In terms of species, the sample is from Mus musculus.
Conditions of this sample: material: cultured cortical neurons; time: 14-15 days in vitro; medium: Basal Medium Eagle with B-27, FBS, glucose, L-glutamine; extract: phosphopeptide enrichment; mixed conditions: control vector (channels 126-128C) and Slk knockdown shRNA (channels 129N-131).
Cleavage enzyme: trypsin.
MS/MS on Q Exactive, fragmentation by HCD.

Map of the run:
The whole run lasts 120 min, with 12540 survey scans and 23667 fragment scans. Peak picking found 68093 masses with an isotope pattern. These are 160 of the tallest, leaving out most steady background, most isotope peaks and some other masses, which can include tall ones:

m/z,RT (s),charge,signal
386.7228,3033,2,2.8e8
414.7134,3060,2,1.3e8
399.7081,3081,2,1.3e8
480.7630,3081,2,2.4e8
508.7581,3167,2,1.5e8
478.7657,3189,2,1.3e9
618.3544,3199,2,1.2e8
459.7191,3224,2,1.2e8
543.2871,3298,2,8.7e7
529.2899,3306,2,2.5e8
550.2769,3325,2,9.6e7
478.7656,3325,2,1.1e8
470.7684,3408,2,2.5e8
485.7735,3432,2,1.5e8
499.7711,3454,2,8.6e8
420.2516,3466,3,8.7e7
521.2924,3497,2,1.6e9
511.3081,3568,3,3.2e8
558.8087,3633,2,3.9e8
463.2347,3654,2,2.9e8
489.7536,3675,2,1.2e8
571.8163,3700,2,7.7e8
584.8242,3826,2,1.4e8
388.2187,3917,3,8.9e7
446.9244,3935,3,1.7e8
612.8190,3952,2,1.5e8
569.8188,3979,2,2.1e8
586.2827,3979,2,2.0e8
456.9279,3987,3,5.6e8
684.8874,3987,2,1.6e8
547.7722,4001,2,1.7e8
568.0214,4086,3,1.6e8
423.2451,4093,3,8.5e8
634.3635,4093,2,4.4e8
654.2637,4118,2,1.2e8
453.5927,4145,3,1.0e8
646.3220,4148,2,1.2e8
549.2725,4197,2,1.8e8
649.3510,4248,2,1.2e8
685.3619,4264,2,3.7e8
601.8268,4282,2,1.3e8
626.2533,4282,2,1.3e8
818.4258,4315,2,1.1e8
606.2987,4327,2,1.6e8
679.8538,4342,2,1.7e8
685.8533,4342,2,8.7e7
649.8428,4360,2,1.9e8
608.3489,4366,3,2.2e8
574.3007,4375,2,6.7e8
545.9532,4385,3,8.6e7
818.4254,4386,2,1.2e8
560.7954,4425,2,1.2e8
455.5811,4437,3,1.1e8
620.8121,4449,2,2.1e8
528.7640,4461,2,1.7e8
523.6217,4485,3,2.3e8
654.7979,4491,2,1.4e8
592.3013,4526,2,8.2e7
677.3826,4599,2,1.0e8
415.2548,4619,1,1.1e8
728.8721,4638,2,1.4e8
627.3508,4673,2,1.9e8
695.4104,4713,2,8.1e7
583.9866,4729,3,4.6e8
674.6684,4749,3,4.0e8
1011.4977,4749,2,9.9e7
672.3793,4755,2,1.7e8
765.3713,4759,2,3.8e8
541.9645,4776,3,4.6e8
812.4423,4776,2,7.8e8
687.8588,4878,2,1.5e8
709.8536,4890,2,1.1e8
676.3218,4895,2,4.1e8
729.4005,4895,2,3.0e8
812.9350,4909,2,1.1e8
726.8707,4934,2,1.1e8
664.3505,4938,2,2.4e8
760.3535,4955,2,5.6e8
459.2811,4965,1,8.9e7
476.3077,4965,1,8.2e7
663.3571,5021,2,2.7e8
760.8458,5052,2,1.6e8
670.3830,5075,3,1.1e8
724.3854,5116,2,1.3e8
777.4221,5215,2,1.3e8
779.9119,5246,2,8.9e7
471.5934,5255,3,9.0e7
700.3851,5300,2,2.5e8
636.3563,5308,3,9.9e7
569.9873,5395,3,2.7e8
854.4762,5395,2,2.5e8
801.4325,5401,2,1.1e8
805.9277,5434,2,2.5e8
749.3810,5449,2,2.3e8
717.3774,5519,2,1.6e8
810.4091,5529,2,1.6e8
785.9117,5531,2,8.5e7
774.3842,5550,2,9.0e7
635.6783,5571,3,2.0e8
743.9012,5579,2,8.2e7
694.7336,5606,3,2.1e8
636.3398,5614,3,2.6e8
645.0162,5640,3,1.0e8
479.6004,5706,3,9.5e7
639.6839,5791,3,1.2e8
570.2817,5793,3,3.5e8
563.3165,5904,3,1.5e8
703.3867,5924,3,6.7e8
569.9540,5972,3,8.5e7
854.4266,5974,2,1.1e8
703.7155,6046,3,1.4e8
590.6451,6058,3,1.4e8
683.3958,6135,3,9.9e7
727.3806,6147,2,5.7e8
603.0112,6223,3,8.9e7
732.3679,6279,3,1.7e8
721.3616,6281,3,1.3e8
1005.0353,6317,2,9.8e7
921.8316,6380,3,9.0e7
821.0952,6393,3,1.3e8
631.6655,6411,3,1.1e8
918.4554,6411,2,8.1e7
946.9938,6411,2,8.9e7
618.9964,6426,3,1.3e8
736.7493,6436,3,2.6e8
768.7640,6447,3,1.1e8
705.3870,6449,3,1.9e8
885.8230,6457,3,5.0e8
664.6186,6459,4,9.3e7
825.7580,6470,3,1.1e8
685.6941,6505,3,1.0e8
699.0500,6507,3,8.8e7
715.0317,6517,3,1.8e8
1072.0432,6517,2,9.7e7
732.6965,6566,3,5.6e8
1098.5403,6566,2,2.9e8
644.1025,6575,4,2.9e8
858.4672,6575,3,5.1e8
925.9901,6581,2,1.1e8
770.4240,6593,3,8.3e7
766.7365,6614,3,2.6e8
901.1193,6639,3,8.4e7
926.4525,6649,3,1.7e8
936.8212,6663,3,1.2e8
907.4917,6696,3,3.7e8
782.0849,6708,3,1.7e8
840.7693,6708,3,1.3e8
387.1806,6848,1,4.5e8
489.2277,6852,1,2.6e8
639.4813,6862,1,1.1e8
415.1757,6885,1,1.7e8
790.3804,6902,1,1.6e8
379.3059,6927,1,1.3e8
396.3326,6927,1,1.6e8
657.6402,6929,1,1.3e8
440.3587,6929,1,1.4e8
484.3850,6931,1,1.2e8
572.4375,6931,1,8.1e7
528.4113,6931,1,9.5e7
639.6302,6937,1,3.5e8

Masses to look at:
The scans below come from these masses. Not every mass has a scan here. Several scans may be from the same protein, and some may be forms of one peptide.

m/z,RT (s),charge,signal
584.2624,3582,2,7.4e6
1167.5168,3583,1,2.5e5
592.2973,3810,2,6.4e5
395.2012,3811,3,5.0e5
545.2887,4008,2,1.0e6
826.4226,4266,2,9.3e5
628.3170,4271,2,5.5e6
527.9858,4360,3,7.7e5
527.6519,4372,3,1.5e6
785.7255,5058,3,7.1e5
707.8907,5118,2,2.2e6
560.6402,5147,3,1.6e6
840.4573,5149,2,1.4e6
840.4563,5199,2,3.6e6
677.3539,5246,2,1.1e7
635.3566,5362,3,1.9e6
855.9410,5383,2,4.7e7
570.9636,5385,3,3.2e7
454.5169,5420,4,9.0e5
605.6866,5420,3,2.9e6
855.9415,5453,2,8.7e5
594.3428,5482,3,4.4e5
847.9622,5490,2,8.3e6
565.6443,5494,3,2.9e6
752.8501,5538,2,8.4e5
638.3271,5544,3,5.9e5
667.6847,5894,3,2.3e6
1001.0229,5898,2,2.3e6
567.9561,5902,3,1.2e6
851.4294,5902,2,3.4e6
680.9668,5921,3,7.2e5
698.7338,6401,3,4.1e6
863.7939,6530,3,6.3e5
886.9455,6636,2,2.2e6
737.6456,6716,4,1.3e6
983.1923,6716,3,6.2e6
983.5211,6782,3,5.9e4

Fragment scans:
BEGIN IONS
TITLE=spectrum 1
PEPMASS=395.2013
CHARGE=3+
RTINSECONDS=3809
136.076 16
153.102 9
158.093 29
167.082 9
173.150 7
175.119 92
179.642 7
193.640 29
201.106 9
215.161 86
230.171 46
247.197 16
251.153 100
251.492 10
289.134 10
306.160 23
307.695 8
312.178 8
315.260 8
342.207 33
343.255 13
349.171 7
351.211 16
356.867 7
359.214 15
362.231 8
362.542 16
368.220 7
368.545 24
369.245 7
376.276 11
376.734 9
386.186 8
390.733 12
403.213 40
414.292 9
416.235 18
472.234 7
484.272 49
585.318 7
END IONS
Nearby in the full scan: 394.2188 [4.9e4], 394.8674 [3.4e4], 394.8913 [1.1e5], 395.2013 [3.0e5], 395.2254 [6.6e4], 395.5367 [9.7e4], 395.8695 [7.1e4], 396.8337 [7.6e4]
Peak identities: {"175.119": "y1 +R", "306.160": "y2 +M", "403.213": "y3 +P", "193.640": "b1^2 +[TMT6plex]-R", "251.153": "b2^2 +D", "307.695": "b3^2 +L", "158.093": "y1-NH3", "289.134": "y2-NH3", "386.186": "y3-NH3", "472.234": "y4-H3PO4", "585.318": "y5-H3PO4", "484.272": "b2-NH3", "342.207": "b4-H3PO4^2", "390.733": "b5-H3PO4^2", "362.542": "precursor-H3PO4^3", "230.171": "whole tag"}
Match: [TMT6plex]-RDLS[Phospho]PMR
Match probability: 0.99
Protein: Transcription factor HIVEP2 (Hivep2, Q3UHF7)

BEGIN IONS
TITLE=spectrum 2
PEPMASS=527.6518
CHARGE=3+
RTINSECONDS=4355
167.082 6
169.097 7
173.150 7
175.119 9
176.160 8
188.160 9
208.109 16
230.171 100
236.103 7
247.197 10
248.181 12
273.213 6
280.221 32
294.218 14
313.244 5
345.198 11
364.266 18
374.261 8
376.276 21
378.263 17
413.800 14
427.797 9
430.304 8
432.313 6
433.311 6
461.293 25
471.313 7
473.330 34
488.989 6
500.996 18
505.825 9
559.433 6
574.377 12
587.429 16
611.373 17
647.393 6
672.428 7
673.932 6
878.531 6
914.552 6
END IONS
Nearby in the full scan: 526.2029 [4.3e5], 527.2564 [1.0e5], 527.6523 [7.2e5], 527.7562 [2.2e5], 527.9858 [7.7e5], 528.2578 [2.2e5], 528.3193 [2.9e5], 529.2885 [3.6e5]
Peak identities: {"376.276": "y1 +K[TMT6plex]", "473.330": "y2 +P", "587.429": "b1 +[TMT6plex]-K[TMT6plex]", "294.218": "b1^2", "378.263": "b3^2 +PA", "427.797": "b4^2 +V", "471.313": "b5^2 +S", "505.825": "b6-H3PO4^2", "559.433": "a1", "230.171": "whole tag"}
Match: [TMT6plex]-K[TMT6plex]PAVSS[Phospho]PK[TMT6plex]
Match probability: 0.95
Protein: Microtubule-associated tumor suppressor candidate 2 homolog (Mtus2, Q3UHD3)

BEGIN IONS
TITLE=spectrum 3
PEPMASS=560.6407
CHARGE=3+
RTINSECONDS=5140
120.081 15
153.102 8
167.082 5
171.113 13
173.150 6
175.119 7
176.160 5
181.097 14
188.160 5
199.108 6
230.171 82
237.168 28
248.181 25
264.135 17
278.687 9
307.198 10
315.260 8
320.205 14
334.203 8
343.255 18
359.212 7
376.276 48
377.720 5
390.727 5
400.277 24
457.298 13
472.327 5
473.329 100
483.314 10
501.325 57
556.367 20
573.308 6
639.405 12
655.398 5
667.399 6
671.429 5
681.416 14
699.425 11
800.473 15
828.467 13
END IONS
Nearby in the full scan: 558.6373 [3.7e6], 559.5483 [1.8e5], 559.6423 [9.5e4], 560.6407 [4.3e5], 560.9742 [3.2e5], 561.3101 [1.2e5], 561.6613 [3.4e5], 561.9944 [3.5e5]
Peak identities: {"376.276": "y1 +K[TMT6plex]", "473.329": "y2 +P", "237.168": "y2^2", "343.255": "b1 +[TMT6plex]-L", "400.277": "b2 +G", "501.325": "b3 +T", "699.425": "b5 +PT", "828.467": "b6 +E", "556.367": "y3-H3PO4", "278.687": "y3-H3PO4^2", "483.314": "b3-H2O", "681.416": "b5-H2O", "315.260": "a1", "671.429": "a5", "800.473": "a6", "171.113": "internal TP-CO", "181.097": "internal TP-H2O", "199.108": "internal TP", "230.171": "whole tag"}
Match: [TMT6plex]-LGTPTEPTT[Phospho]PK[TMT6plex]
Match probability: 0.98
Protein: Rho GTPase-activating protein 33 (Arhgap33, Q80YF9)

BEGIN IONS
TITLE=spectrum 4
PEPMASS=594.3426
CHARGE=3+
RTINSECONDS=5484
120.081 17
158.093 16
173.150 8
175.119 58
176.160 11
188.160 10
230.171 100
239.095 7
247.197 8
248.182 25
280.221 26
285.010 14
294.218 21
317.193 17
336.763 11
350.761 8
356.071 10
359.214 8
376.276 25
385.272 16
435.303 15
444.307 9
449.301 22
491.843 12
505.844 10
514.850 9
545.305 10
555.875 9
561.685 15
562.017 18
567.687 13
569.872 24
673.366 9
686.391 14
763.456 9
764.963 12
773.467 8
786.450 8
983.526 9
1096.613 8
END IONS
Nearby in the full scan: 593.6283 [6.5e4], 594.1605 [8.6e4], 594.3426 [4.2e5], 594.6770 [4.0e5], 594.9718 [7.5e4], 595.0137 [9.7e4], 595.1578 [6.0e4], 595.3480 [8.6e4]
Peak identities: {"175.119": "y1 +R", "317.193": "y3 +AA", "545.305": "y5 +VE", "673.366": "y6 +Q", "786.450": "y7 +L", "294.218": "b1^2 +[TMT6plex]-K[TMT6plex]", "350.761": "b2^2 +L", "158.093": "y1-NH3", "983.526": "y9-H3PO4", "1096.613": "y10-H3PO4", "385.272": "b3-H3PO4^2", "449.301": "b4-H3PO4^2", "505.844": "b5-H3PO4^2", "569.872": "b6-H3PO4^2", "561.685": "precursor-H3PO4^3", "230.171": "whole tag", "562.017": "precursor-H3PO4^3 iso1"}
Match: [TMT6plex]-K[TMT6plex]LS[Phospho]QLQVEAAR
Match probability: 0.99
Protein: RNA-binding protein 27 (Rbm27, Q5SFM8)

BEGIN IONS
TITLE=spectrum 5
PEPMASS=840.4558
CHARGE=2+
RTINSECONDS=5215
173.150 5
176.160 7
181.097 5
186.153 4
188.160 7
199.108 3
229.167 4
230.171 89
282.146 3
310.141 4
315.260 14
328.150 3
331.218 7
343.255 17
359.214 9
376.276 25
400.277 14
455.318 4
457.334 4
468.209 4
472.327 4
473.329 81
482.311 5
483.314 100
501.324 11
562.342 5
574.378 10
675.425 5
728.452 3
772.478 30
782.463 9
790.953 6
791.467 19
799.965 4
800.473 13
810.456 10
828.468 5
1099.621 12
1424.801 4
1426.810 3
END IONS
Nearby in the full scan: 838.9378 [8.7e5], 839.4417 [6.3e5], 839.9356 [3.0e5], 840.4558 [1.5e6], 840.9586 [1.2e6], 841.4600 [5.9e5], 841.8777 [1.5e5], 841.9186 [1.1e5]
Same neutral mass as scan 3, at another charge. A modification may sit on another residue here, which would move the fragments between the two sites. Recurring here: scan 3's b1, b2, y1 and y2.
Peak identities: {"376.276": "y1 +K[TMT6plex]", "473.329": "y2 +P", "574.378": "y3 +T", "675.425": "y4 +T", "772.478": "y5 +P", "1099.621": "y8 +PTE", "343.255": "b1 +[TMT6plex]-L", "400.277": "b2 +G", "455.318": "y2-H2O", "483.314": "b3-H3PO4", "810.456": "b6-H3PO4", "315.260": "a1", "791.467": "precursor-H3PO4^2", "181.097": "internal PT-H2O", "199.108": "internal PT", "310.141": "internal PTE-H2O", "328.150": "internal PTE", "230.171": "whole tag"}
Match: [TMT6plex]-LGT[Phospho]PTEPTTPK[TMT6plex]
Match probability: 0.95
Protein: Rho GTPase-activating protein 33 (Arhgap33, Q80YF9)

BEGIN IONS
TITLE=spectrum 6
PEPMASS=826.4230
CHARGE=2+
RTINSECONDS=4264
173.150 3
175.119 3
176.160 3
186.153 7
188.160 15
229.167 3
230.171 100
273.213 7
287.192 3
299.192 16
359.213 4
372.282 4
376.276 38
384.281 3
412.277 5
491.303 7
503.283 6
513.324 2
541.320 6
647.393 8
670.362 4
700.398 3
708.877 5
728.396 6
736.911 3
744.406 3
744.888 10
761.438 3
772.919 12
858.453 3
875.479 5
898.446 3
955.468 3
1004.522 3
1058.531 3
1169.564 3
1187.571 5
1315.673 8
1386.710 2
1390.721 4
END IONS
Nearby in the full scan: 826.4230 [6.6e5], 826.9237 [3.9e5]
Peak identities: none made
Match: unidentified

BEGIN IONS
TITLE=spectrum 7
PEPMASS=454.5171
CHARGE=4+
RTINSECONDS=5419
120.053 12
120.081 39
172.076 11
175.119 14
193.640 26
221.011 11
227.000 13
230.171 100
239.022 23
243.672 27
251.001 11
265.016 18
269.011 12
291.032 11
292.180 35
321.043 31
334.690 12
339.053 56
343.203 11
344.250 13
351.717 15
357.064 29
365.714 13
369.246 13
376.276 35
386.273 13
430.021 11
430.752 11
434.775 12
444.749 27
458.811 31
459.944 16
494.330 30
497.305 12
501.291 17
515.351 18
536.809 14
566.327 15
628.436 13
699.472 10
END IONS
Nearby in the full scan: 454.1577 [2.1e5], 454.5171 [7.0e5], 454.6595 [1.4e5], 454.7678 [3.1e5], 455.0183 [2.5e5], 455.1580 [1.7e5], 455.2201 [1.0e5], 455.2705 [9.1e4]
Peak identities: {"376.276": "y1 +K[TMT6plex]", "458.811": "y6^2", "494.330": "y7^2 +A", "386.273": "b1 +[TMT6plex]-R", "193.640": "b1^2", "515.351": "y2-NH3", "628.436": "y3-NH3", "699.472": "y4-NH3", "497.305": "b2-NH3", "292.180": "b3-H3PO4^2", "365.714": "b4-H3PO4^2", "444.749": "b6-H3PO4^2", "501.291": "b7-H3PO4^2", "536.809": "b8-H3PO4^2", "430.021": "precursor-H3PO4^4", "120.081": "Imm-F", "230.171": "whole tag"}
Match: [TMT6plex]-RQS[Phospho]FASLALRK[TMT6plex]
Match probability: 0.99
Protein: 480-kDa ankyrinG (Ank3, W6PPR4)

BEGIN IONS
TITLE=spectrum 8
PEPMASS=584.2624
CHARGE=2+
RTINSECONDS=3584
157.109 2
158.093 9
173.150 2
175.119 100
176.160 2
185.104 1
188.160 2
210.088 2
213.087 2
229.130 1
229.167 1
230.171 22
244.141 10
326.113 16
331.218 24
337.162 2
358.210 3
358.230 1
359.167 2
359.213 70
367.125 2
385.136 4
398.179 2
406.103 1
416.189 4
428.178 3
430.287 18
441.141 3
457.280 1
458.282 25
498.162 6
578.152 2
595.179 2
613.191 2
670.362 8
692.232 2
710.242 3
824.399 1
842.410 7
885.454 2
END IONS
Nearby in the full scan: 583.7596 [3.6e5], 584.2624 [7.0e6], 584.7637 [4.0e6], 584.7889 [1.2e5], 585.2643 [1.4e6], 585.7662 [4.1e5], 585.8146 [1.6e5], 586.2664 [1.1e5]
Peak identities: {"175.119": "y1 +R", "326.113": "y2 +C[Trioxidation]", "441.141": "y3 +D", "498.162": "y4 +G", "613.191": "y5 +D", "710.242": "y6 +P", "359.213": "b1 +[TMT6plex]-E", "458.282": "b2 +V", "670.362": "b4 +PD", "842.410": "b6 +GD", "157.109": "y1-H2O", "158.093": "y1-NH3", "595.179": "y5-H2O", "692.232": "y6-H2O", "824.399": "b6-H2O", "331.218": "a1", "430.287": "a2", "213.087": "internal PD", "385.136": "internal PDGD", "230.171": "whole tag"}
Match: [TMT6plex]-EVPDGDC[Trioxidation]R
Match probability: 0.90
Protein: Fascin (Fscn1, Q61553)

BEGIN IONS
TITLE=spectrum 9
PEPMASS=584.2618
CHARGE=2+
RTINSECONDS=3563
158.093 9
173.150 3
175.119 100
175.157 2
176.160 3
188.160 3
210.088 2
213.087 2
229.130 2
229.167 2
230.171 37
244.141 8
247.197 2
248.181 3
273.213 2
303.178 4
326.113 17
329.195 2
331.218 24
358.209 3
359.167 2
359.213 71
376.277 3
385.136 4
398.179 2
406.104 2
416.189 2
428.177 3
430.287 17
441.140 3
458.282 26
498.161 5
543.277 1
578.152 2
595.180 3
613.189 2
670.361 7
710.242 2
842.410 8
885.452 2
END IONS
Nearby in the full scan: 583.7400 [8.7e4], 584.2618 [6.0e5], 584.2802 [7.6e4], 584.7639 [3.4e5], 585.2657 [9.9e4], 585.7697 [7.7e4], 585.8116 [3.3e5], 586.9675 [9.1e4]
Same precursor as scan 8 and at about the same time. Recurring here: scan 8's b4, b6, y1, y2, y3, y4, y5 and y6.
Peak identities: {"175.119": "y1 +R", "326.113": "y2 +C[Trioxidation]", "441.140": "y3 +D", "498.161": "y4 +G", "613.189": "y5 +D", "710.242": "y6 +P", "359.213": "b1 +[TMT6plex]-E", "458.282": "b2 +V", "670.361": "b4 +PD", "842.410": "b6 +GD", "158.093": "y1-NH3", "595.180": "y5-H2O", "331.218": "a1", "430.287": "a2", "213.087": "internal PD", "385.136": "internal PDGD", "230.171": "whole tag"}
Match: [TMT6plex]-EVPDGDC[Trioxidation]R
Match probability: 0.90
Protein: Fascin (Fscn1, Q61553)

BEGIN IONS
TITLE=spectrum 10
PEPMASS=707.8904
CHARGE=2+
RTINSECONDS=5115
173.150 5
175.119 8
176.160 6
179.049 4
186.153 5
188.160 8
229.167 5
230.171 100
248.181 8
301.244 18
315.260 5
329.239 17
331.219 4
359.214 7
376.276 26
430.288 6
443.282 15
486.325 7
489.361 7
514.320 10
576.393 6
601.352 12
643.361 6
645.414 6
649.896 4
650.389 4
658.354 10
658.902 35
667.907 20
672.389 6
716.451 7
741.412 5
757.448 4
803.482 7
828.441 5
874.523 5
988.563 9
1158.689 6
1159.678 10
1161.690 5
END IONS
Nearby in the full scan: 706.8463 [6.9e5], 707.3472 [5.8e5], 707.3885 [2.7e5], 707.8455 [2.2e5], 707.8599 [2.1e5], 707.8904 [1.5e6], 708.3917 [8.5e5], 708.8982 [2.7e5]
Peak identities: {"376.276": "y1 +K[TMT6plex]", "489.361": "y2 +L", "576.393": "y3 +S", "329.239": "b1 +[TMT6plex]-V", "443.282": "b2 +N", "514.320": "b3 +A", "601.352": "b4 +S", "672.389": "b5 +A", "645.414": "y4-H3PO4", "716.451": "y5-H3PO4", "803.482": "y6-H3PO4", "874.523": "y7-H3PO4", "988.563": "y8-H3PO4", "741.412": "b6-H3PO4", "828.441": "b7-H3PO4", "301.244": "a1", "486.325": "a3", "658.902": "precursor-H3PO4^2", "230.171": "whole tag"}
Match: [TMT6plex]-VNASAS[Phospho]SLK[TMT6plex]
Match probability: 0.95
Protein: Fascin (Fscn1, Q61553)

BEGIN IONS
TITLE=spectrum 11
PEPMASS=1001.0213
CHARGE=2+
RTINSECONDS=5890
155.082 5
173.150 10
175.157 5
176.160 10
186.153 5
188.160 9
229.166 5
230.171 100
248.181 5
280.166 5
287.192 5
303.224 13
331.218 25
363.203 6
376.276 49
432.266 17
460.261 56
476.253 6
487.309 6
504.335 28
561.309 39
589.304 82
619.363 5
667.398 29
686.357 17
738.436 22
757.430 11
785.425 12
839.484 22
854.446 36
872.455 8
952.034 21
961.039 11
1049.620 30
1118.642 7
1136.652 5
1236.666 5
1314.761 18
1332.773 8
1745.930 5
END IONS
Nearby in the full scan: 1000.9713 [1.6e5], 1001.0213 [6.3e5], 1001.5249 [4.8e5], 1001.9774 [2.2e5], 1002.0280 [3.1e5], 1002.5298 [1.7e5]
Peak identities: {"376.276": "y1 +K[TMT6plex]", "504.335": "y2 +Q", "667.398": "y3 +Y", "738.436": "y4 +A", "839.484": "y5 +T", "1049.620": "y7 +PL", "331.218": "b1 +[TMT6plex]-T", "460.261": "b2 +E", "589.304": "b3 +E", "686.357": "b4 +P", "785.425": "b5 +V", "487.309": "y2-NH3", "1118.642": "y8-H3PO4", "1314.761": "y10-H3PO4", "854.446": "b6-H3PO4", "1236.666": "b10-H3PO4", "303.224": "a1", "432.266": "a2", "561.309": "a3", "757.430": "a5", "952.034": "precursor-H3PO4^2", "230.171": "whole tag"}
Match: [TMT6plex]-TEEPVS[Phospho]PLTAYQK[TMT6plex]
Match probability: 0.99
Protein: 480-kDa ankyrinG (Ank3, W6PPR4)

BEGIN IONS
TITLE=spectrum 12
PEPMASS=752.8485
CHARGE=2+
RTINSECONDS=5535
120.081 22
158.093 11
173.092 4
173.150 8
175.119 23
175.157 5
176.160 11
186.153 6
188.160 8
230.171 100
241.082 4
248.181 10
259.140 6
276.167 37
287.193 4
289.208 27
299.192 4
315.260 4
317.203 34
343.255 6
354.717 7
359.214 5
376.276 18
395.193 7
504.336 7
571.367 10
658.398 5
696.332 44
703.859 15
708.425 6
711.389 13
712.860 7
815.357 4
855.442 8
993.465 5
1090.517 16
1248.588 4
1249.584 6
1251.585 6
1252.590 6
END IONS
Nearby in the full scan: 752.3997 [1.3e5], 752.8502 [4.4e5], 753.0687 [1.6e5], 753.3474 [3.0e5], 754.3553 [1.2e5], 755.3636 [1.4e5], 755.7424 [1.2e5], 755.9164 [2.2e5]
Peak identities: {"175.119": "y1 +R", "276.167": "y2 +T", "696.332": "y6", "317.203": "b1 +[TMT6plex]-S", "158.093": "y1-NH3", "259.140": "y2-NH3", "993.465": "y9-H3PO4", "1090.517": "y10-H3PO4", "711.389": "b5-H3PO4", "855.442": "b7-H3PO4", "289.208": "a1", "703.859": "precursor-H3PO4^2", "120.081": "Imm-F", "230.171": "whole tag"}
Match: [TMT6plex]-SPLS[Phospho]DSGFETR
Match probability: 0.99
Protein: 480-kDa ankyrinG (Ank3, W6PPR4)

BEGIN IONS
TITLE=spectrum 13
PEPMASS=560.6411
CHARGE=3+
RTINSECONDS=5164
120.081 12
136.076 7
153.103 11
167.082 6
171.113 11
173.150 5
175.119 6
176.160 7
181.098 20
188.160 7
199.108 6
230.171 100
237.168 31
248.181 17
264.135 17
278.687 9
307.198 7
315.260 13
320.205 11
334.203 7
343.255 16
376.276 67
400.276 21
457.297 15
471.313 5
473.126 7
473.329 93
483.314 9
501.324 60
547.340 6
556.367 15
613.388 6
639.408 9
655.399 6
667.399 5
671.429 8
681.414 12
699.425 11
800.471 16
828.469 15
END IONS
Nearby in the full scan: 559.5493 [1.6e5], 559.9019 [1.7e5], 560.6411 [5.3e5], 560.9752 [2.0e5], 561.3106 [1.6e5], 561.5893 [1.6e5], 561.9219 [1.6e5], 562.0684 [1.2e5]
Same precursor as scan 3 and at about the same time. The peaks in common include that scan's b1, b2, b3, b5, b6, y1, y2 and y2^2.
Peak identities: {"376.276": "y1 +K[TMT6plex]", "473.329": "y2 +P", "237.168": "y2^2", "343.255": "b1 +[TMT6plex]-L", "400.276": "b2 +G", "501.324": "b3 +T", "699.425": "b5 +PT", "828.469": "b6 +E", "556.367": "y3-H3PO4", "278.687": "y3-H3PO4^2", "483.314": "b3-H2O", "681.414": "b5-H2O", "315.260": "a1", "671.429": "a5", "800.471": "a6", "171.113": "internal TP-CO", "181.098": "internal TP-H2O", "199.108": "internal TP", "230.171": "whole tag"}
Match: [TMT6plex]-LGTPTEPTT[Phospho]PK[TMT6plex]
Match probability: 0.98
Protein: Rho GTPase-activating protein 33 (Arhgap33, Q80YF9)

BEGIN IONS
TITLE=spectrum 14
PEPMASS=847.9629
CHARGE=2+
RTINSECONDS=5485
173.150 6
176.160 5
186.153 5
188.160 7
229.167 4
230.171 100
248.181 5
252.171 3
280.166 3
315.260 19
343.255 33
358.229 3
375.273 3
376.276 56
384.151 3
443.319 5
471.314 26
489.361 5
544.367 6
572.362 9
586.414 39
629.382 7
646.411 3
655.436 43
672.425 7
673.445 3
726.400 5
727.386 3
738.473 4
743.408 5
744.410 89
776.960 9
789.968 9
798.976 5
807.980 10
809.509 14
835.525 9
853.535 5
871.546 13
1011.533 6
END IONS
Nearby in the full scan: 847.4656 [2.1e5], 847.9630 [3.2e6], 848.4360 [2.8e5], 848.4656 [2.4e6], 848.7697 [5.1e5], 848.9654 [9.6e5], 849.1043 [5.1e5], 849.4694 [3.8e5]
Peak identities: {"376.276": "y1 +K[TMT6plex]", "489.361": "y2 +I", "586.414": "y3 +P", "343.255": "b1 +[TMT6plex]-L", "471.314": "b2 +Q", "572.362": "b3 +T", "629.382": "b4 +G", "744.410": "b5 +D", "655.436": "y4-H3PO4", "853.535": "y6-H3PO4", "726.400": "b5-H2O", "727.386": "b5-NH3", "1011.533": "b8-H3PO4", "315.260": "a1", "443.319": "a2", "544.367": "a3", "798.976": "precursor-H3PO4^2", "230.171": "whole tag"}
Match: [TMT6plex]-LQTGDPTS[Phospho]PIK[TMT6plex]
Match probability: 0.75
Also possible: [TMT6plex]-LQTGDPT[Phospho]SPIK[TMT6plex] [0.20]
Protein: Microtubule-associated tumor suppressor candidate 2 homolog (Mtus2, Q3UHD3)

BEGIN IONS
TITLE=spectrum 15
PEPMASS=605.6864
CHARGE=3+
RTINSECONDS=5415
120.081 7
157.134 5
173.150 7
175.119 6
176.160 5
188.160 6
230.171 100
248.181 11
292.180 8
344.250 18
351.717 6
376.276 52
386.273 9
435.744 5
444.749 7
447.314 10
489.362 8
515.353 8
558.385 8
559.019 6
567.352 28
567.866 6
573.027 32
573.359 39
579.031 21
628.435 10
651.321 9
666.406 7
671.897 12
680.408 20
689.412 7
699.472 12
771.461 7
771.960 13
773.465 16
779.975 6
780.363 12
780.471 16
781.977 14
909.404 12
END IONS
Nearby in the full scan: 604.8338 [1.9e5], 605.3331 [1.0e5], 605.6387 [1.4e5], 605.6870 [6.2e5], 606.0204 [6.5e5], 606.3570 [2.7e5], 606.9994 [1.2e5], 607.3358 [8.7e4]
Peak identities: {"376.276": "y1 +K[TMT6plex]", "567.866": "y8^2", "386.273": "b1 +[TMT6plex]-R", "515.353": "y2-NH3", "628.435": "y3-NH3", "699.472": "y4-NH3", "666.406": "y10-H3PO4^2", "292.180": "b3-H3PO4^2", "444.749": "b6-H3PO4^2", "573.027": "precursor-H3PO4^3", "120.081": "Imm-F", "230.171": "whole tag", "573.359": "precursor-H3PO4^3 iso1"}
Match: [TMT6plex]-RQS[Phospho]FASLALRK[TMT6plex]
Match probability: 0.90
Protein: 480-kDa ankyrinG (Ank3, W6PPR4)

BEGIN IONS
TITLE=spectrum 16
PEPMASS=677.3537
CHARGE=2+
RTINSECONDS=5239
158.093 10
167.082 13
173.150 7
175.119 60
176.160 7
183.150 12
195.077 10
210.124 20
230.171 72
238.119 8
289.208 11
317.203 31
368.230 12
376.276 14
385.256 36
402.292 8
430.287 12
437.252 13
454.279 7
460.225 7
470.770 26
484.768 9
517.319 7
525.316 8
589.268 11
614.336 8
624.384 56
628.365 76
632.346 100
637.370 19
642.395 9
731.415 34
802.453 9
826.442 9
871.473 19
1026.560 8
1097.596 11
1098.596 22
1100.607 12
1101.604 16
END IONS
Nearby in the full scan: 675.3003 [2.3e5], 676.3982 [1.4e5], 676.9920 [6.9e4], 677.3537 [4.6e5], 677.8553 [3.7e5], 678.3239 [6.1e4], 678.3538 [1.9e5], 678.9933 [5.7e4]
Peak identities: {"175.119": "y1 +R", "385.256": "y3 +PI", "317.203": "b1 +[TMT6plex]-S", "430.287": "b2 +I", "517.319": "b3 +S", "632.346": "b4 +D", "731.415": "b5 +V", "802.453": "b6 +A", "158.093": "y1-NH3", "368.230": "y3-NH3", "454.279": "y4-H3PO4", "525.316": "y5-H3PO4", "624.384": "y6-H3PO4", "826.442": "y8-H3PO4", "614.336": "b4-H2O", "871.473": "b7-H3PO4", "289.208": "a1", "402.292": "a2", "628.365": "precursor-H3PO4^2", "230.171": "whole tag"}
Match: [TMT6plex]-SISDVAS[Phospho]PIR
Match probability: 0.99
Protein: 480-kDa ankyrinG (Ank3, W6PPR4)

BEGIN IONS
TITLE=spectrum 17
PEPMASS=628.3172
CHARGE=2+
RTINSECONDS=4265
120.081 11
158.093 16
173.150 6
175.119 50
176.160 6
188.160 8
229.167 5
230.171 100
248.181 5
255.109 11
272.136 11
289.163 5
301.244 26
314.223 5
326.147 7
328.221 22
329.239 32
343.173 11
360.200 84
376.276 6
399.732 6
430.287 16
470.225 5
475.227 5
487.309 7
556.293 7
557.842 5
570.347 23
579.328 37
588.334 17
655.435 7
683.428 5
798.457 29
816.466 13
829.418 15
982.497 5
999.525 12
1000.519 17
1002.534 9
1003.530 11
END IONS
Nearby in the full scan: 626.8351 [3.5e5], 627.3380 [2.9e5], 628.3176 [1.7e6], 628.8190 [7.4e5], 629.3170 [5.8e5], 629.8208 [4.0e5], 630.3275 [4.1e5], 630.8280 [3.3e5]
Peak identities: {"175.119": "y1 +R", "289.163": "y2 +N", "360.200": "y3 +A", "475.227": "y4 +D", "329.239": "b1 +[TMT6plex]-V", "430.287": "b2 +T", "487.309": "b3 +G", "158.093": "y1-NH3", "272.136": "y2-NH3", "343.173": "y3-NH3", "829.418": "y8-H3PO4", "570.347": "b4-H3PO4", "683.428": "b5-H3PO4", "798.457": "b6-H3PO4", "301.244": "a1", "579.328": "precursor-H3PO4^2", "230.171": "whole tag"}
Match: [TMT6plex]-VTGT[Phospho]LDANR
Match probability: 0.99
Protein: Fascin (Fscn1, Q61553)

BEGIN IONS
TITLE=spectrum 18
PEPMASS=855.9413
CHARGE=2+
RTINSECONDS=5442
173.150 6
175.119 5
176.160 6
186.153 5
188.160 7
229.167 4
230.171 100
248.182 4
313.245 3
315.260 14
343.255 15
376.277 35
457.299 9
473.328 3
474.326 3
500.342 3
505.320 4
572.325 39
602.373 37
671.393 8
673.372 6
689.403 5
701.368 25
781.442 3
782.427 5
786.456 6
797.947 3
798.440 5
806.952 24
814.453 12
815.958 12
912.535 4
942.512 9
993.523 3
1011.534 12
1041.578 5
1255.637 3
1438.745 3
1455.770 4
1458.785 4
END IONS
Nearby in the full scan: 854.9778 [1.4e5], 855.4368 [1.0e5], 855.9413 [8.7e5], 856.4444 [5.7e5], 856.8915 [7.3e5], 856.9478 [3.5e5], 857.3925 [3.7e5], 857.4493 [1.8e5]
Peak identities: {"376.277": "y1 +K[TMT6plex]", "505.320": "y2 +E", "602.373": "y3 +P", "343.255": "b1 +[TMT6plex]-L", "457.299": "b2 +N", "572.325": "b3 +D", "701.368": "b4 +E", "814.453": "b5 +L", "942.512": "b6 +Q", "671.393": "y4-H3PO4", "912.535": "y6-H3PO4", "1041.578": "y7-H3PO4", "1011.534": "b7-H3PO4", "315.260": "a1", "673.372": "a4", "786.456": "a5", "806.952": "precursor-H3PO4^2", "230.171": "whole tag"}
Match: [TMT6plex]-LNDELQS[Phospho]PEK[TMT6plex]
Match probability: 0.99
Protein: 480-kDa ankyrinG (Ank3, W6PPR4)

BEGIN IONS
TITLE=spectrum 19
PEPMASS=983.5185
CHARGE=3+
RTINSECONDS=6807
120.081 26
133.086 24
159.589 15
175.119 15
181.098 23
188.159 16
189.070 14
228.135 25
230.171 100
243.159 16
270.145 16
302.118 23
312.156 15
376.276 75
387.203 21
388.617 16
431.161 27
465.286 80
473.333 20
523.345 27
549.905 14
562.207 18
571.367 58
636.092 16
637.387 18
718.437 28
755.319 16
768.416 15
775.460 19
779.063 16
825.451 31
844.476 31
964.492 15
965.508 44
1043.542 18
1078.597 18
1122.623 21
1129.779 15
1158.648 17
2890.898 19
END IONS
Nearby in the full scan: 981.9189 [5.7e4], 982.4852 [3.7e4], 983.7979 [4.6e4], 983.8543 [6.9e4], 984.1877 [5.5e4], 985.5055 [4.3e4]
Peak identities: {"376.276": "y1 +K[TMT6plex]", "523.345": "y2 +F", "637.387": "y3 +N", "825.451": "y5 +GM", "1122.623": "y8 +PTV", "571.367": "b3 +[TMT6plex]-LLD", "718.437": "b4 +F", "775.460": "b5 +G", "844.476": "b6-H3PO4", "1158.648": "b9-H3PO4", "120.081": "Imm-F", "230.171": "whole tag"}
Match: [TMT6plex]-LLDFGS[Phospho]LSNLQVTQPTVGMNFK[TMT6plex] as its M+1 isotope
Match probability: 0.65
Also possible: [TMT6plex]-LLDFGSLS[Phospho]NLQVTQPTVGMNFK[TMT6plex] as its M+1 isotope [0.25]
Protein: Small ribosomal subunit protein eS17 (Rps17, P63276)

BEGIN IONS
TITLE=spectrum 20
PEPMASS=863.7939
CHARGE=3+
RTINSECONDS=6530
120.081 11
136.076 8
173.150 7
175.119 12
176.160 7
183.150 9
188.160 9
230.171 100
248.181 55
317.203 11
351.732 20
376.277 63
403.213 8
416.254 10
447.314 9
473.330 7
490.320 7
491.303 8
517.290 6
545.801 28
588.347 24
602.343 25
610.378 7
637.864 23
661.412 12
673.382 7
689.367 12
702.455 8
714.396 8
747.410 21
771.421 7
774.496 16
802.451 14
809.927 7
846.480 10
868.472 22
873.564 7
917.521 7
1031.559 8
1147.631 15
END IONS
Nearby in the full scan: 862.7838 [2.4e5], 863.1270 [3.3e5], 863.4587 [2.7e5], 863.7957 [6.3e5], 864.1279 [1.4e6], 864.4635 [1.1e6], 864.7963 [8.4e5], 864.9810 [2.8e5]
Peak identities: none made
Match: no reliable match

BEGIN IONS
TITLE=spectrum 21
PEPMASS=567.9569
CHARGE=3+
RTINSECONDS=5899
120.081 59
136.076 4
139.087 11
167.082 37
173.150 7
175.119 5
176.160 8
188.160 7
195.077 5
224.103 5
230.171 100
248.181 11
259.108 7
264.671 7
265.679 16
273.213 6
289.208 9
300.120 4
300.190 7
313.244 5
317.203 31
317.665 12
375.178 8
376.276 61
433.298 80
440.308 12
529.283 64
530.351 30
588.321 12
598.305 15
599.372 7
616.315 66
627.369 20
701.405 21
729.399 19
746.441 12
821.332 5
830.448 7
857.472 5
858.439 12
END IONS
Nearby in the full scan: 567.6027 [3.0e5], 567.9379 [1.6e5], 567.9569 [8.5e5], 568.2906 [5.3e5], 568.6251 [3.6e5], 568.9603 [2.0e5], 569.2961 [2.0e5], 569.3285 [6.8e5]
Peak identities: {"376.276": "y1 +K[TMT6plex]", "433.298": "y2 +G", "530.351": "y3 +P", "265.679": "y3^2", "317.203": "b1 +[TMT6plex]-S", "529.283": "b3 +PD", "616.315": "b4 +S", "729.399": "b5 +L", "858.439": "b6 +E", "599.372": "y4-H3PO4", "300.190": "y4-H3PO4^2", "746.441": "y5-H3PO4", "598.305": "b4-H2O", "289.208": "a1", "588.321": "a4", "701.405": "a5", "830.448": "a6", "300.120": "internal PDS", "120.081": "Imm-F", "230.171": "whole tag"}
Match: [TMT6plex]-SPDSLEFS[Phospho]PGK[TMT6plex]
Match probability: 0.99
Protein: 480-kDa ankyrinG (Ank3, W6PPR4)

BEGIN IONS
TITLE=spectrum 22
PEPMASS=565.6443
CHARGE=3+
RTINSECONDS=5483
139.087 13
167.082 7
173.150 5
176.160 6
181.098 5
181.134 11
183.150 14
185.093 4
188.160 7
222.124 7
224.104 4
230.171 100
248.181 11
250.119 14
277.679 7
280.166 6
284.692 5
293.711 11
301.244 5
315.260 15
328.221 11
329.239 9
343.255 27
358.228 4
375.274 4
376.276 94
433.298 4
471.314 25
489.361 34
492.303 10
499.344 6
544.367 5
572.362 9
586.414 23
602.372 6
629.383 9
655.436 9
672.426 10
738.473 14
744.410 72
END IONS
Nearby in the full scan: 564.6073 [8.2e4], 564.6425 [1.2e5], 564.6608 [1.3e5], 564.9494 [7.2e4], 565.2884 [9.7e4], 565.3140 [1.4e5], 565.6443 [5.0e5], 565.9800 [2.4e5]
Peak identities: {"376.276": "y1 +K[TMT6plex]", "489.361": "y2 +I", "586.414": "y3 +P", "293.711": "y3^2", "343.255": "b1 +[TMT6plex]-L", "471.314": "b2 +Q", "572.362": "b3 +T", "629.383": "b4 +G", "744.410": "b5 +D", "655.436": "y4-H3PO4", "328.221": "y4-H3PO4^2", "315.260": "a1", "544.367": "a3", "230.171": "whole tag"}
Match: [TMT6plex]-LQTGDPTS[Phospho]PIK[TMT6plex]
Match probability: 0.98
Protein: Microtubule-associated tumor suppressor candidate 2 homolog (Mtus2, Q3UHD3)

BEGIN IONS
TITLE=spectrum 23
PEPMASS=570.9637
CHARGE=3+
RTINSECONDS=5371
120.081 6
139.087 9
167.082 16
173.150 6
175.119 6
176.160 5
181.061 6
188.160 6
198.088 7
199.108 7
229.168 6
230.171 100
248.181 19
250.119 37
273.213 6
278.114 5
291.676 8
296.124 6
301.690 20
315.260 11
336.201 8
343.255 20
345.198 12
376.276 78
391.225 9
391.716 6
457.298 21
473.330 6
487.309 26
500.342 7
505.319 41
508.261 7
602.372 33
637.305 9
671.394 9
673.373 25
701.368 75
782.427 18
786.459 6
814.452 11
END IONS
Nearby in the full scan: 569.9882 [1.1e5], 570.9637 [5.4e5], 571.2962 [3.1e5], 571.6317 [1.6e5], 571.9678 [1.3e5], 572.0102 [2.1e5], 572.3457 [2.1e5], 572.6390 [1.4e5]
Same neutral mass as scan 18, at another charge. The peaks in common include that scan's b1, b2, b4, b5, y1, y2 and y3.
Peak identities: {"376.276": "y1 +K[TMT6plex]", "505.319": "y2 +E", "602.372": "y3 +P", "301.690": "y3^2", "343.255": "b1 +[TMT6plex]-L", "457.298": "b2 +N", "701.368": "b4 +DE", "814.452": "b5 +L", "487.309": "y2-H2O", "671.394": "y4-H3PO4", "336.201": "y4-H3PO4^2", "315.260": "a1", "673.373": "a4", "786.459": "a5", "230.171": "whole tag"}
Match: [TMT6plex]-LNDELQS[Phospho]PEK[TMT6plex]
Match probability: 0.99
Protein: 480-kDa ankyrinG (Ank3, W6PPR4)

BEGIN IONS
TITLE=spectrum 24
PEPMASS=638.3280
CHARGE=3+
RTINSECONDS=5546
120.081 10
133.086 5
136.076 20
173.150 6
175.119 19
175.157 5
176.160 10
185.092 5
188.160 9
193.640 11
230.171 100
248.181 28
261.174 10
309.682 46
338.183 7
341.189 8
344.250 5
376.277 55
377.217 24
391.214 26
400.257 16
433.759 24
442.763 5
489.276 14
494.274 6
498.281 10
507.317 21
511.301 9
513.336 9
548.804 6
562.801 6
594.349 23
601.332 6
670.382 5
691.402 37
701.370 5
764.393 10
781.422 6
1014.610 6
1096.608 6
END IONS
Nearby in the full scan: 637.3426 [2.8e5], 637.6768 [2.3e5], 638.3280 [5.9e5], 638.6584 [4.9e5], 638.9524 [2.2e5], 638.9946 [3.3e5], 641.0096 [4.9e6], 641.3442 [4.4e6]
Peak identities: {"376.277": "y1 +K[TMT6plex]", "507.317": "y2 +M", "594.349": "y3 +S", "691.402": "y4 +P", "193.640": "b1^2 +[TMT6plex]-R", "309.682": "b3-H3PO4^2", "781.422": "b4-H3PO4", "391.214": "b4-H3PO4^2", "498.281": "b6-H3PO4^2", "562.801": "b7-H3PO4^2", "185.092": "internal PS", "136.076": "Imm-Y", "230.171": "whole tag"}
Match: [TMT6plex]-RYS[Phospho]YLTEPSMK[TMT6plex]
Match probability: 0.99
Protein: 480-kDa ankyrinG (Ank3, W6PPR4)

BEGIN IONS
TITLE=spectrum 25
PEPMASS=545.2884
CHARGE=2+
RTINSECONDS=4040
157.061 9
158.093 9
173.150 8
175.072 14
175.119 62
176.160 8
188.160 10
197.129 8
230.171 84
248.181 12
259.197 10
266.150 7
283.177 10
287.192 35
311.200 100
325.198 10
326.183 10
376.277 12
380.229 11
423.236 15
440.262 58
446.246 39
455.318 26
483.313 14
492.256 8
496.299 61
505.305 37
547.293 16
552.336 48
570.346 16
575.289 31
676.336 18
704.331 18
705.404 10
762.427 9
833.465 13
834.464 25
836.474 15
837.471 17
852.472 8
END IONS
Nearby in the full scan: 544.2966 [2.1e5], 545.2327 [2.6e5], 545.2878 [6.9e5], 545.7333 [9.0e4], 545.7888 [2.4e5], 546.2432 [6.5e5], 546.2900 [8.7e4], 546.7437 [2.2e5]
Peak identities: {"175.119": "y1 +R", "440.262": "y4 +PPA", "287.192": "b1 +[TMT6plex]-G", "483.313": "b3 +PV", "158.093": "y1-NH3", "325.198": "y3-H2O", "326.183": "y3-NH3", "423.236": "y4-NH3", "705.404": "y7-H3PO4", "552.336": "b4-H3PO4", "259.197": "a1", "455.318": "a3", "496.299": "precursor-H3PO4^2", "266.150": "internal PPA", "230.171": "whole tag"}
Match: [TMT6plex]-GPVS[Phospho]PPAR
Match probability: 0.99
Protein: Nascent polypeptide-associated complex subunit alpha, muscle-specific form (Naca, P70670)

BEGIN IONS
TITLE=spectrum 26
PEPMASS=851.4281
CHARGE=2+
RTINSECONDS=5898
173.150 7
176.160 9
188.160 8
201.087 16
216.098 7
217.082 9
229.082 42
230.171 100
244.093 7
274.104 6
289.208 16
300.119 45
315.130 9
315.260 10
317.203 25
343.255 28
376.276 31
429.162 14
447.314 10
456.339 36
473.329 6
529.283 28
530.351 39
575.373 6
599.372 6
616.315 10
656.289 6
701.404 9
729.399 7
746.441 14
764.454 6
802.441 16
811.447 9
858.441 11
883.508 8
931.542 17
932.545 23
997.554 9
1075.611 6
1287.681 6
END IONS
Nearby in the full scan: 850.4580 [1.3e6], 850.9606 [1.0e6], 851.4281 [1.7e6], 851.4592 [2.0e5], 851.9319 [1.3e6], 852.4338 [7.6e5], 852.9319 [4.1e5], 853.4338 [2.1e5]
The same neutral mass as scan 21, in a different charge state and at about the same time. The peaks in common include scan 21's b1, b3, b4, b5, b6, y1 and y3.
Peak identities: {"376.276": "y1 +K[TMT6plex]", "530.351": "y3 +PG", "317.203": "b1 +[TMT6plex]-S", "529.283": "b3 +PD", "616.315": "b4 +S", "729.399": "b5 +L", "858.441": "b6 +E", "599.372": "y4-H3PO4", "746.441": "y5-H3PO4", "1287.681": "y10-H3PO4", "289.208": "a1", "701.404": "a5", "802.441": "precursor-H3PO4^2", "300.119": "internal PDS", "230.171": "whole tag"}
Match: [TMT6plex]-SPDSLEFS[Phospho]PGK[TMT6plex]
Match probability: 0.99
Protein: 480-kDa ankyrinG (Ank3, W6PPR4)

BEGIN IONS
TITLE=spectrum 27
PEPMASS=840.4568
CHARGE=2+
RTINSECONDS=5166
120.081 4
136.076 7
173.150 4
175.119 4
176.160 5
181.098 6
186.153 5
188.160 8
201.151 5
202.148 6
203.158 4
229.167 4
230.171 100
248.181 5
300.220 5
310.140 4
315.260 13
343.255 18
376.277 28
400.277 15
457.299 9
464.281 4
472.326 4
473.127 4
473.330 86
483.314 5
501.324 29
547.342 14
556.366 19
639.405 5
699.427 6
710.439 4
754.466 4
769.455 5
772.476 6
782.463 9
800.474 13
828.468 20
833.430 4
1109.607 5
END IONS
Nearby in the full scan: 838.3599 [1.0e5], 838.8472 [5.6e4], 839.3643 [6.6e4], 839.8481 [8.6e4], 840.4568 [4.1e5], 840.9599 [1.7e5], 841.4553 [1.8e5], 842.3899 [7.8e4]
Same neutral mass as scan 3, in a different charge state and at about the same time. The peaks in common include scan 3's b1, b2, b3, b5, b6, y1 and y2.
Peak identities: {"376.277": "y1 +K[TMT6plex]", "473.330": "y2 +P", "343.255": "b1 +[TMT6plex]-L", "400.277": "b2 +G", "501.324": "b3 +T", "699.427": "b5 +PT", "828.468": "b6 +E", "556.366": "y3-H3PO4", "754.466": "y5-H3PO4", "483.314": "b3-H2O", "1109.607": "b9-H3PO4", "315.260": "a1", "800.474": "a6", "230.171": "whole tag"}
Match: [TMT6plex]-LGTPTEPTT[Phospho]PK[TMT6plex]
Match probability: 0.95
Protein: Rho GTPase-activating protein 33 (Arhgap33, Q80YF9)

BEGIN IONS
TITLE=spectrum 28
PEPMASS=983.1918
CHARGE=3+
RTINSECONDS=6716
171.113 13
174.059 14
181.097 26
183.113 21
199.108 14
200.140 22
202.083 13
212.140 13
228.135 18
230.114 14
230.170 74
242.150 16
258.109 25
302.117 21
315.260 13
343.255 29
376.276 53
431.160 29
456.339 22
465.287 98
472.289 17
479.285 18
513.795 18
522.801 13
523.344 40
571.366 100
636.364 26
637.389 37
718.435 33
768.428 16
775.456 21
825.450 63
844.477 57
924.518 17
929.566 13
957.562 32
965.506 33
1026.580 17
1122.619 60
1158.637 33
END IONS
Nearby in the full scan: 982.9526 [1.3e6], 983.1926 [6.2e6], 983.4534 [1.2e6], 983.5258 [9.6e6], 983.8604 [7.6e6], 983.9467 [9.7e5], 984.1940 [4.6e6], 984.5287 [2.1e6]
Peak identities: {"376.276": "y1 +K[TMT6plex]", "523.344": "y2 +F", "637.389": "y3 +N", "768.428": "y4 +M", "825.450": "y5 +G", "924.518": "y6 +V", "1122.619": "y8 +PT", "343.255": "b1 +[TMT6plex]-L", "456.339": "b2 +L", "571.366": "b3 +D", "718.435": "b4 +F", "775.456": "b5 +G", "844.477": "b6-H3PO4", "957.562": "b7-H3PO4", "1158.637": "b9-H3PO4", "315.260": "a1", "171.113": "internal PT-CO", "181.097": "internal PT-H2O", "199.108": "internal PT", "200.140": "internal NL-CO", "202.083": "internal SN", "228.135": "internal NL", "230.114": "internal TQ", "242.150": "internal LQ", "230.170": "whole tag"}
Match: [TMT6plex]-LLDFGS[Phospho]LSNLQVTQPTVGMNFK[TMT6plex]
Match probability: 0.95
Protein: Small ribosomal subunit protein eS17 (Rps17, P63276)

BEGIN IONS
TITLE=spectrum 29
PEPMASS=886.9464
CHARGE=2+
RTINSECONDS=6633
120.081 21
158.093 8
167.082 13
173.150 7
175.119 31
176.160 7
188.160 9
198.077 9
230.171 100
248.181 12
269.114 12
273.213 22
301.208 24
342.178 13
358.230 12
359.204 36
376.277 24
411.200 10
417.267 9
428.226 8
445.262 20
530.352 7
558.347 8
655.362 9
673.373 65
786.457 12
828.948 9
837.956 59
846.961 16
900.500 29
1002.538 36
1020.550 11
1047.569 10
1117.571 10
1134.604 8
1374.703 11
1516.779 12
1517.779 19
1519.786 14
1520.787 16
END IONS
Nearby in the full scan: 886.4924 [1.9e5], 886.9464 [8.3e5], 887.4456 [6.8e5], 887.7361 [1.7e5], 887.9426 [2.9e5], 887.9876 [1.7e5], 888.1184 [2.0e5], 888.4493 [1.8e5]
Peak identities: {"175.119": "y1 +R", "359.204": "y3 +PS", "301.208": "b1 +[TMT6plex]-A", "358.230": "b2 +G", "445.262": "b3 +S", "558.347": "b4 +L", "673.373": "b5 +D", "786.457": "b6 +L", "900.500": "b7 +N", "1047.569": "b8 +F", "1134.604": "b9 +S", "158.093": "y1-NH3", "342.178": "y3-NH3", "428.226": "y4-H3PO4", "1002.538": "y9-H3PO4", "1374.703": "y13-H3PO4", "655.362": "b5-H2O", "1117.571": "b9-NH3", "273.213": "a1", "417.267": "a3", "530.352": "a4", "837.956": "precursor-H3PO4^2", "120.081": "Imm-F", "230.171": "whole tag"}
Match: [TMT6plex]-AGSLDLNFSLS[Phospho]PSR
Match probability: 0.99
Protein: E3 ubiquitin-protein ligase SH3RF3 (Sh3rf3, Q8C120)

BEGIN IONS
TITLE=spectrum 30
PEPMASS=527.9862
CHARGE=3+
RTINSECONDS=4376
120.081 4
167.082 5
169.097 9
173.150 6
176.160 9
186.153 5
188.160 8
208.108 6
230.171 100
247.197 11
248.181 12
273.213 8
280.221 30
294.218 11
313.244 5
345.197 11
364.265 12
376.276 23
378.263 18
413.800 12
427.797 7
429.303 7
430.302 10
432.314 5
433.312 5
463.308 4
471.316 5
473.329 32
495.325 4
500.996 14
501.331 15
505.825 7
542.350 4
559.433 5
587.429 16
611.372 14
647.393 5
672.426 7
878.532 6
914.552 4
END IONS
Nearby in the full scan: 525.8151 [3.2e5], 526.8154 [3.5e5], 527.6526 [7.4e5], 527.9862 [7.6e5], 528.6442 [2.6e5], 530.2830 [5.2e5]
Peak identities: {"376.276": "y1 +K[TMT6plex]", "473.329": "y2 +P", "587.429": "b1 +[TMT6plex]-K[TMT6plex]", "294.218": "b1^2", "378.263": "b3^2 +PA", "427.797": "b4^2 +V", "471.316": "b5^2 +S", "542.350": "y3-H3PO4", "505.825": "b6-H3PO4^2", "559.433": "a1", "230.171": "whole tag"}
Match: [TMT6plex]-K[TMT6plex]PAVSS[Phospho]PK[TMT6plex] as its M+1 isotope
Match probability: 0.90
Protein: Microtubule-associated tumor suppressor candidate 2 homolog (Mtus2, Q3UHD3)

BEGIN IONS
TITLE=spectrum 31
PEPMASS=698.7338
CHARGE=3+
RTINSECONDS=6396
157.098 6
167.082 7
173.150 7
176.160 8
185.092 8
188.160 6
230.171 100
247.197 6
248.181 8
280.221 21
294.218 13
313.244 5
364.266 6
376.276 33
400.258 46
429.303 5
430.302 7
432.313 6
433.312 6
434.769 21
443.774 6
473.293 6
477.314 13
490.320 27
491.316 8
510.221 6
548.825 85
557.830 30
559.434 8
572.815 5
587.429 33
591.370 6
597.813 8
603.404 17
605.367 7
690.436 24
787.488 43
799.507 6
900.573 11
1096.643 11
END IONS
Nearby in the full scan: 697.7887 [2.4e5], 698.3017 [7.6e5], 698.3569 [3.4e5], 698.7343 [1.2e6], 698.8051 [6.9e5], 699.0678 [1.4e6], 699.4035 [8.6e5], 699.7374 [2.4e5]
Peak identities: {"376.276": "y1 +K[TMT6plex]", "490.320": "y2 +N", "603.404": "y3 +L", "690.436": "y4 +S", "787.488": "y5 +P", "900.573": "y6 +L", "587.429": "b1 +[TMT6plex]-K[TMT6plex]", "294.218": "b1^2", "799.507": "b3 +PD", "400.258": "b3^2", "597.813": "b6^2 +S[Phospho]LD", "473.293": "y2-NH3", "434.769": "b4-H3PO4^2", "491.316": "b5-H3PO4^2", "1096.643": "b6-H3PO4", "548.825": "b6-H3PO4^2", "605.367": "b7-H3PO4^2", "559.434": "a1", "157.098": "internal PS-CO", "167.082": "internal PS-H2O", "185.092": "internal PS", "230.171": "whole tag"}
Match: [TMT6plex]-K[TMT6plex]PDS[Phospho]LDLPSLNK[TMT6plex]
Match probability: 0.99
Protein: Leucine-rich repeat and calponin homology domain-containing protein 2 (Lrch2, Q3UMG5)

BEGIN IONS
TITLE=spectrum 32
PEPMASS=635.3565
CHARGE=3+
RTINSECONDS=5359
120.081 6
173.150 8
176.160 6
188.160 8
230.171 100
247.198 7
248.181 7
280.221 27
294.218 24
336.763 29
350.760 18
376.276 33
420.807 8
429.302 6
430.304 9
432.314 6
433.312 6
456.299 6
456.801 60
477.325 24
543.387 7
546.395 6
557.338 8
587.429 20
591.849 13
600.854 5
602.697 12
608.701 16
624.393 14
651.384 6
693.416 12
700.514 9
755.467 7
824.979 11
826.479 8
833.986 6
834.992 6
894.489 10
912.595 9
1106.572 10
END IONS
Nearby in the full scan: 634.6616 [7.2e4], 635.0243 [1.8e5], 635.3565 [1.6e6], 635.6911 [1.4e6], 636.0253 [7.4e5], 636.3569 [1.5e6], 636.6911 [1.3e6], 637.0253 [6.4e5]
Peak identities: {"376.276": "y1 +K[TMT6plex]", "477.325": "y2 +T", "624.393": "y3 +F", "587.429": "b1 +[TMT6plex]-K[TMT6plex]", "294.218": "b1^2", "700.514": "b2 +L", "350.760": "b2^2", "912.595": "b4 +PD", "456.801": "b4^2", "557.338": "b6^2 +SN", "693.416": "y4-H3PO4", "894.489": "y6-H3PO4", "1106.572": "y8-H3PO4", "591.849": "b7-H3PO4^2", "602.697": "precursor-H3PO4^3", "120.081": "Imm-F", "230.171": "whole tag"}
Match: [TMT6plex]-K[TMT6plex]LPDSNS[Phospho]FTK[TMT6plex]
Match probability: 0.98
Protein: 480-kDa ankyrinG (Ank3, W6PPR4)

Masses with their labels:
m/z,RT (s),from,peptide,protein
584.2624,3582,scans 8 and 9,[TMT6plex]-EVPDGDC[Trioxidation]R,Fscn1
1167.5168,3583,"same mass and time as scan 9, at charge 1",[TMT6plex]-EVPDGDC[Trioxidation]R,Fscn1
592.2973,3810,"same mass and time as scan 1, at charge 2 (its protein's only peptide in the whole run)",[TMT6plex]-RDLS[Phospho]PMR,Hivep2 (rests on one peptide)
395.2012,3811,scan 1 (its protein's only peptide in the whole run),[TMT6plex]-RDLS[Phospho]PMR,Hivep2 (rests on one peptide)
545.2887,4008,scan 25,[TMT6plex]-GPVS[Phospho]PPAR,Naca
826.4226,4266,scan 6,no label,-
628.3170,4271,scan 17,[TMT6plex]-VTGT[Phospho]LDANR,Fscn1
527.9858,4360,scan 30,[TMT6plex]-K[TMT6plex]PAVSS[Phospho]PK[TMT6plex] as its M+1 isotope,Mtus2
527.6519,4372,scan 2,[TMT6plex]-K[TMT6plex]PAVSS[Phospho]PK[TMT6plex],Mtus2
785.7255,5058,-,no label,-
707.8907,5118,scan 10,[TMT6plex]-VNASAS[Phospho]SLK[TMT6plex],Fscn1
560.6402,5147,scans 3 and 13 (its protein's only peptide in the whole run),[TMT6plex]-LGTPTEPTT[Phospho]PK[TMT6plex],Arhgap33 (rests on one peptide)
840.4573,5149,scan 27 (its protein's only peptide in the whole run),[TMT6plex]-LGTPTEPTT[Phospho]PK[TMT6plex],Arhgap33 (rests on one peptide)
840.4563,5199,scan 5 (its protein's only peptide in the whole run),[TMT6plex]-LGT[Phospho]PTEPTTPK[TMT6plex],Arhgap33 (rests on one peptide)
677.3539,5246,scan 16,[TMT6plex]-SISDVAS[Phospho]PIR,Ank3
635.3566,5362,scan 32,[TMT6plex]-K[TMT6plex]LPDSNS[Phospho]FTK[TMT6plex],Ank3
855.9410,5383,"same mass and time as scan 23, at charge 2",[TMT6plex]-LNDELQS[Phospho]PEK[TMT6plex],Ank3
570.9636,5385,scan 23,[TMT6plex]-LNDELQS[Phospho]PEK[TMT6plex],Ank3
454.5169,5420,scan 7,[TMT6plex]-RQS[Phospho]FASLALRK[TMT6plex],Ank3
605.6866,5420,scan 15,[TMT6plex]-RQS[Phospho]FASLALRK[TMT6plex],Ank3
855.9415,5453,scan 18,[TMT6plex]-LNDELQS[Phospho]PEK[TMT6plex],Ank3
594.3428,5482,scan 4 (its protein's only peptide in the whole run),[TMT6plex]-K[TMT6plex]LS[Phospho]QLQVEAAR,Rbm27 (rests on one peptide)
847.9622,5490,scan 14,[TMT6plex]-LQTGDPTS[Phospho]PIK[TMT6plex] (site uncertain),Mtus2
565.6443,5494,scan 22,[TMT6plex]-LQTGDPTS[Phospho]PIK[TMT6plex],Mtus2
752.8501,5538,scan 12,[TMT6plex]-SPLS[Phospho]DSGFETR,Ank3
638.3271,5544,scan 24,[TMT6plex]-RYS[Phospho]YLTEPSMK[TMT6plex],Ank3
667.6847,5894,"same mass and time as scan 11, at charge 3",[TMT6plex]-TEEPVS[Phospho]PLTAYQK[TMT6plex],Ank3
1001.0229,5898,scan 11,[TMT6plex]-TEEPVS[Phospho]PLTAYQK[TMT6plex],Ank3
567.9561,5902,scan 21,[TMT6plex]-SPDSLEFS[Phospho]PGK[TMT6plex],Ank3
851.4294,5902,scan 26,[TMT6plex]-SPDSLEFS[Phospho]PGK[TMT6plex],Ank3
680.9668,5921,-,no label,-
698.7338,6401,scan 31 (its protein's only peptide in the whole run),[TMT6plex]-K[TMT6plex]PDS[Phospho]LDLPSLNK[TMT6plex],Lrch2 (rests on one peptide)
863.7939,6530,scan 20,no label,-
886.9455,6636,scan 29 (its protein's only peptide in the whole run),[TMT6plex]-AGSLDLNFSLS[Phospho]PSR,Sh3rf3 (rests on one peptide)
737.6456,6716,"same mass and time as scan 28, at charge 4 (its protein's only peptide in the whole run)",[TMT6plex]-LLDFGS[Phospho]LSNLQVTQPTVGMNFK[TMT6plex],Rps17 (rests on one peptide)
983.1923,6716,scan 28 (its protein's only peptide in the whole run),[TMT6plex]-LLDFGS[Phospho]LSNLQVTQPTVGMNFK[TMT6plex],Rps17 (rests on one peptide)
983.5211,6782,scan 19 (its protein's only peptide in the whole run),[TMT6plex]-LLDFGS[Phospho]LSNLQVTQPTVGMNFK[TMT6plex] as its M+1 isotope (site uncertain),Rps17 (rests on one peptide)

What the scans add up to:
- Scans 2, 14, 22 and 30: 2 peptides of Microtubule-associated tumor suppressor candidate 2 homolog (Mtus2, Q3UHD3). These scans cover residues 933-940 and 1317-1327 of its 1353 residues.
- Scans 7, 11, 12, 15, 16, 18, 21, 23, 24, 26 and 32: 8 peptides of 480-kDa ankyrinG (Ank3, W6PPR4). These scans cover residues 1456-1477, 1562-1571, 1837-1846, 2113-2123, 2592-2601, 3034-3044 and 4249-4261 of its 4332 residues.
- Scans 8, 9, 10 and 17: 3 peptides of Fascin (Fscn1, Q61553). These scans cover residues 33-41, 83-90 and 400-408 of its 493 residues.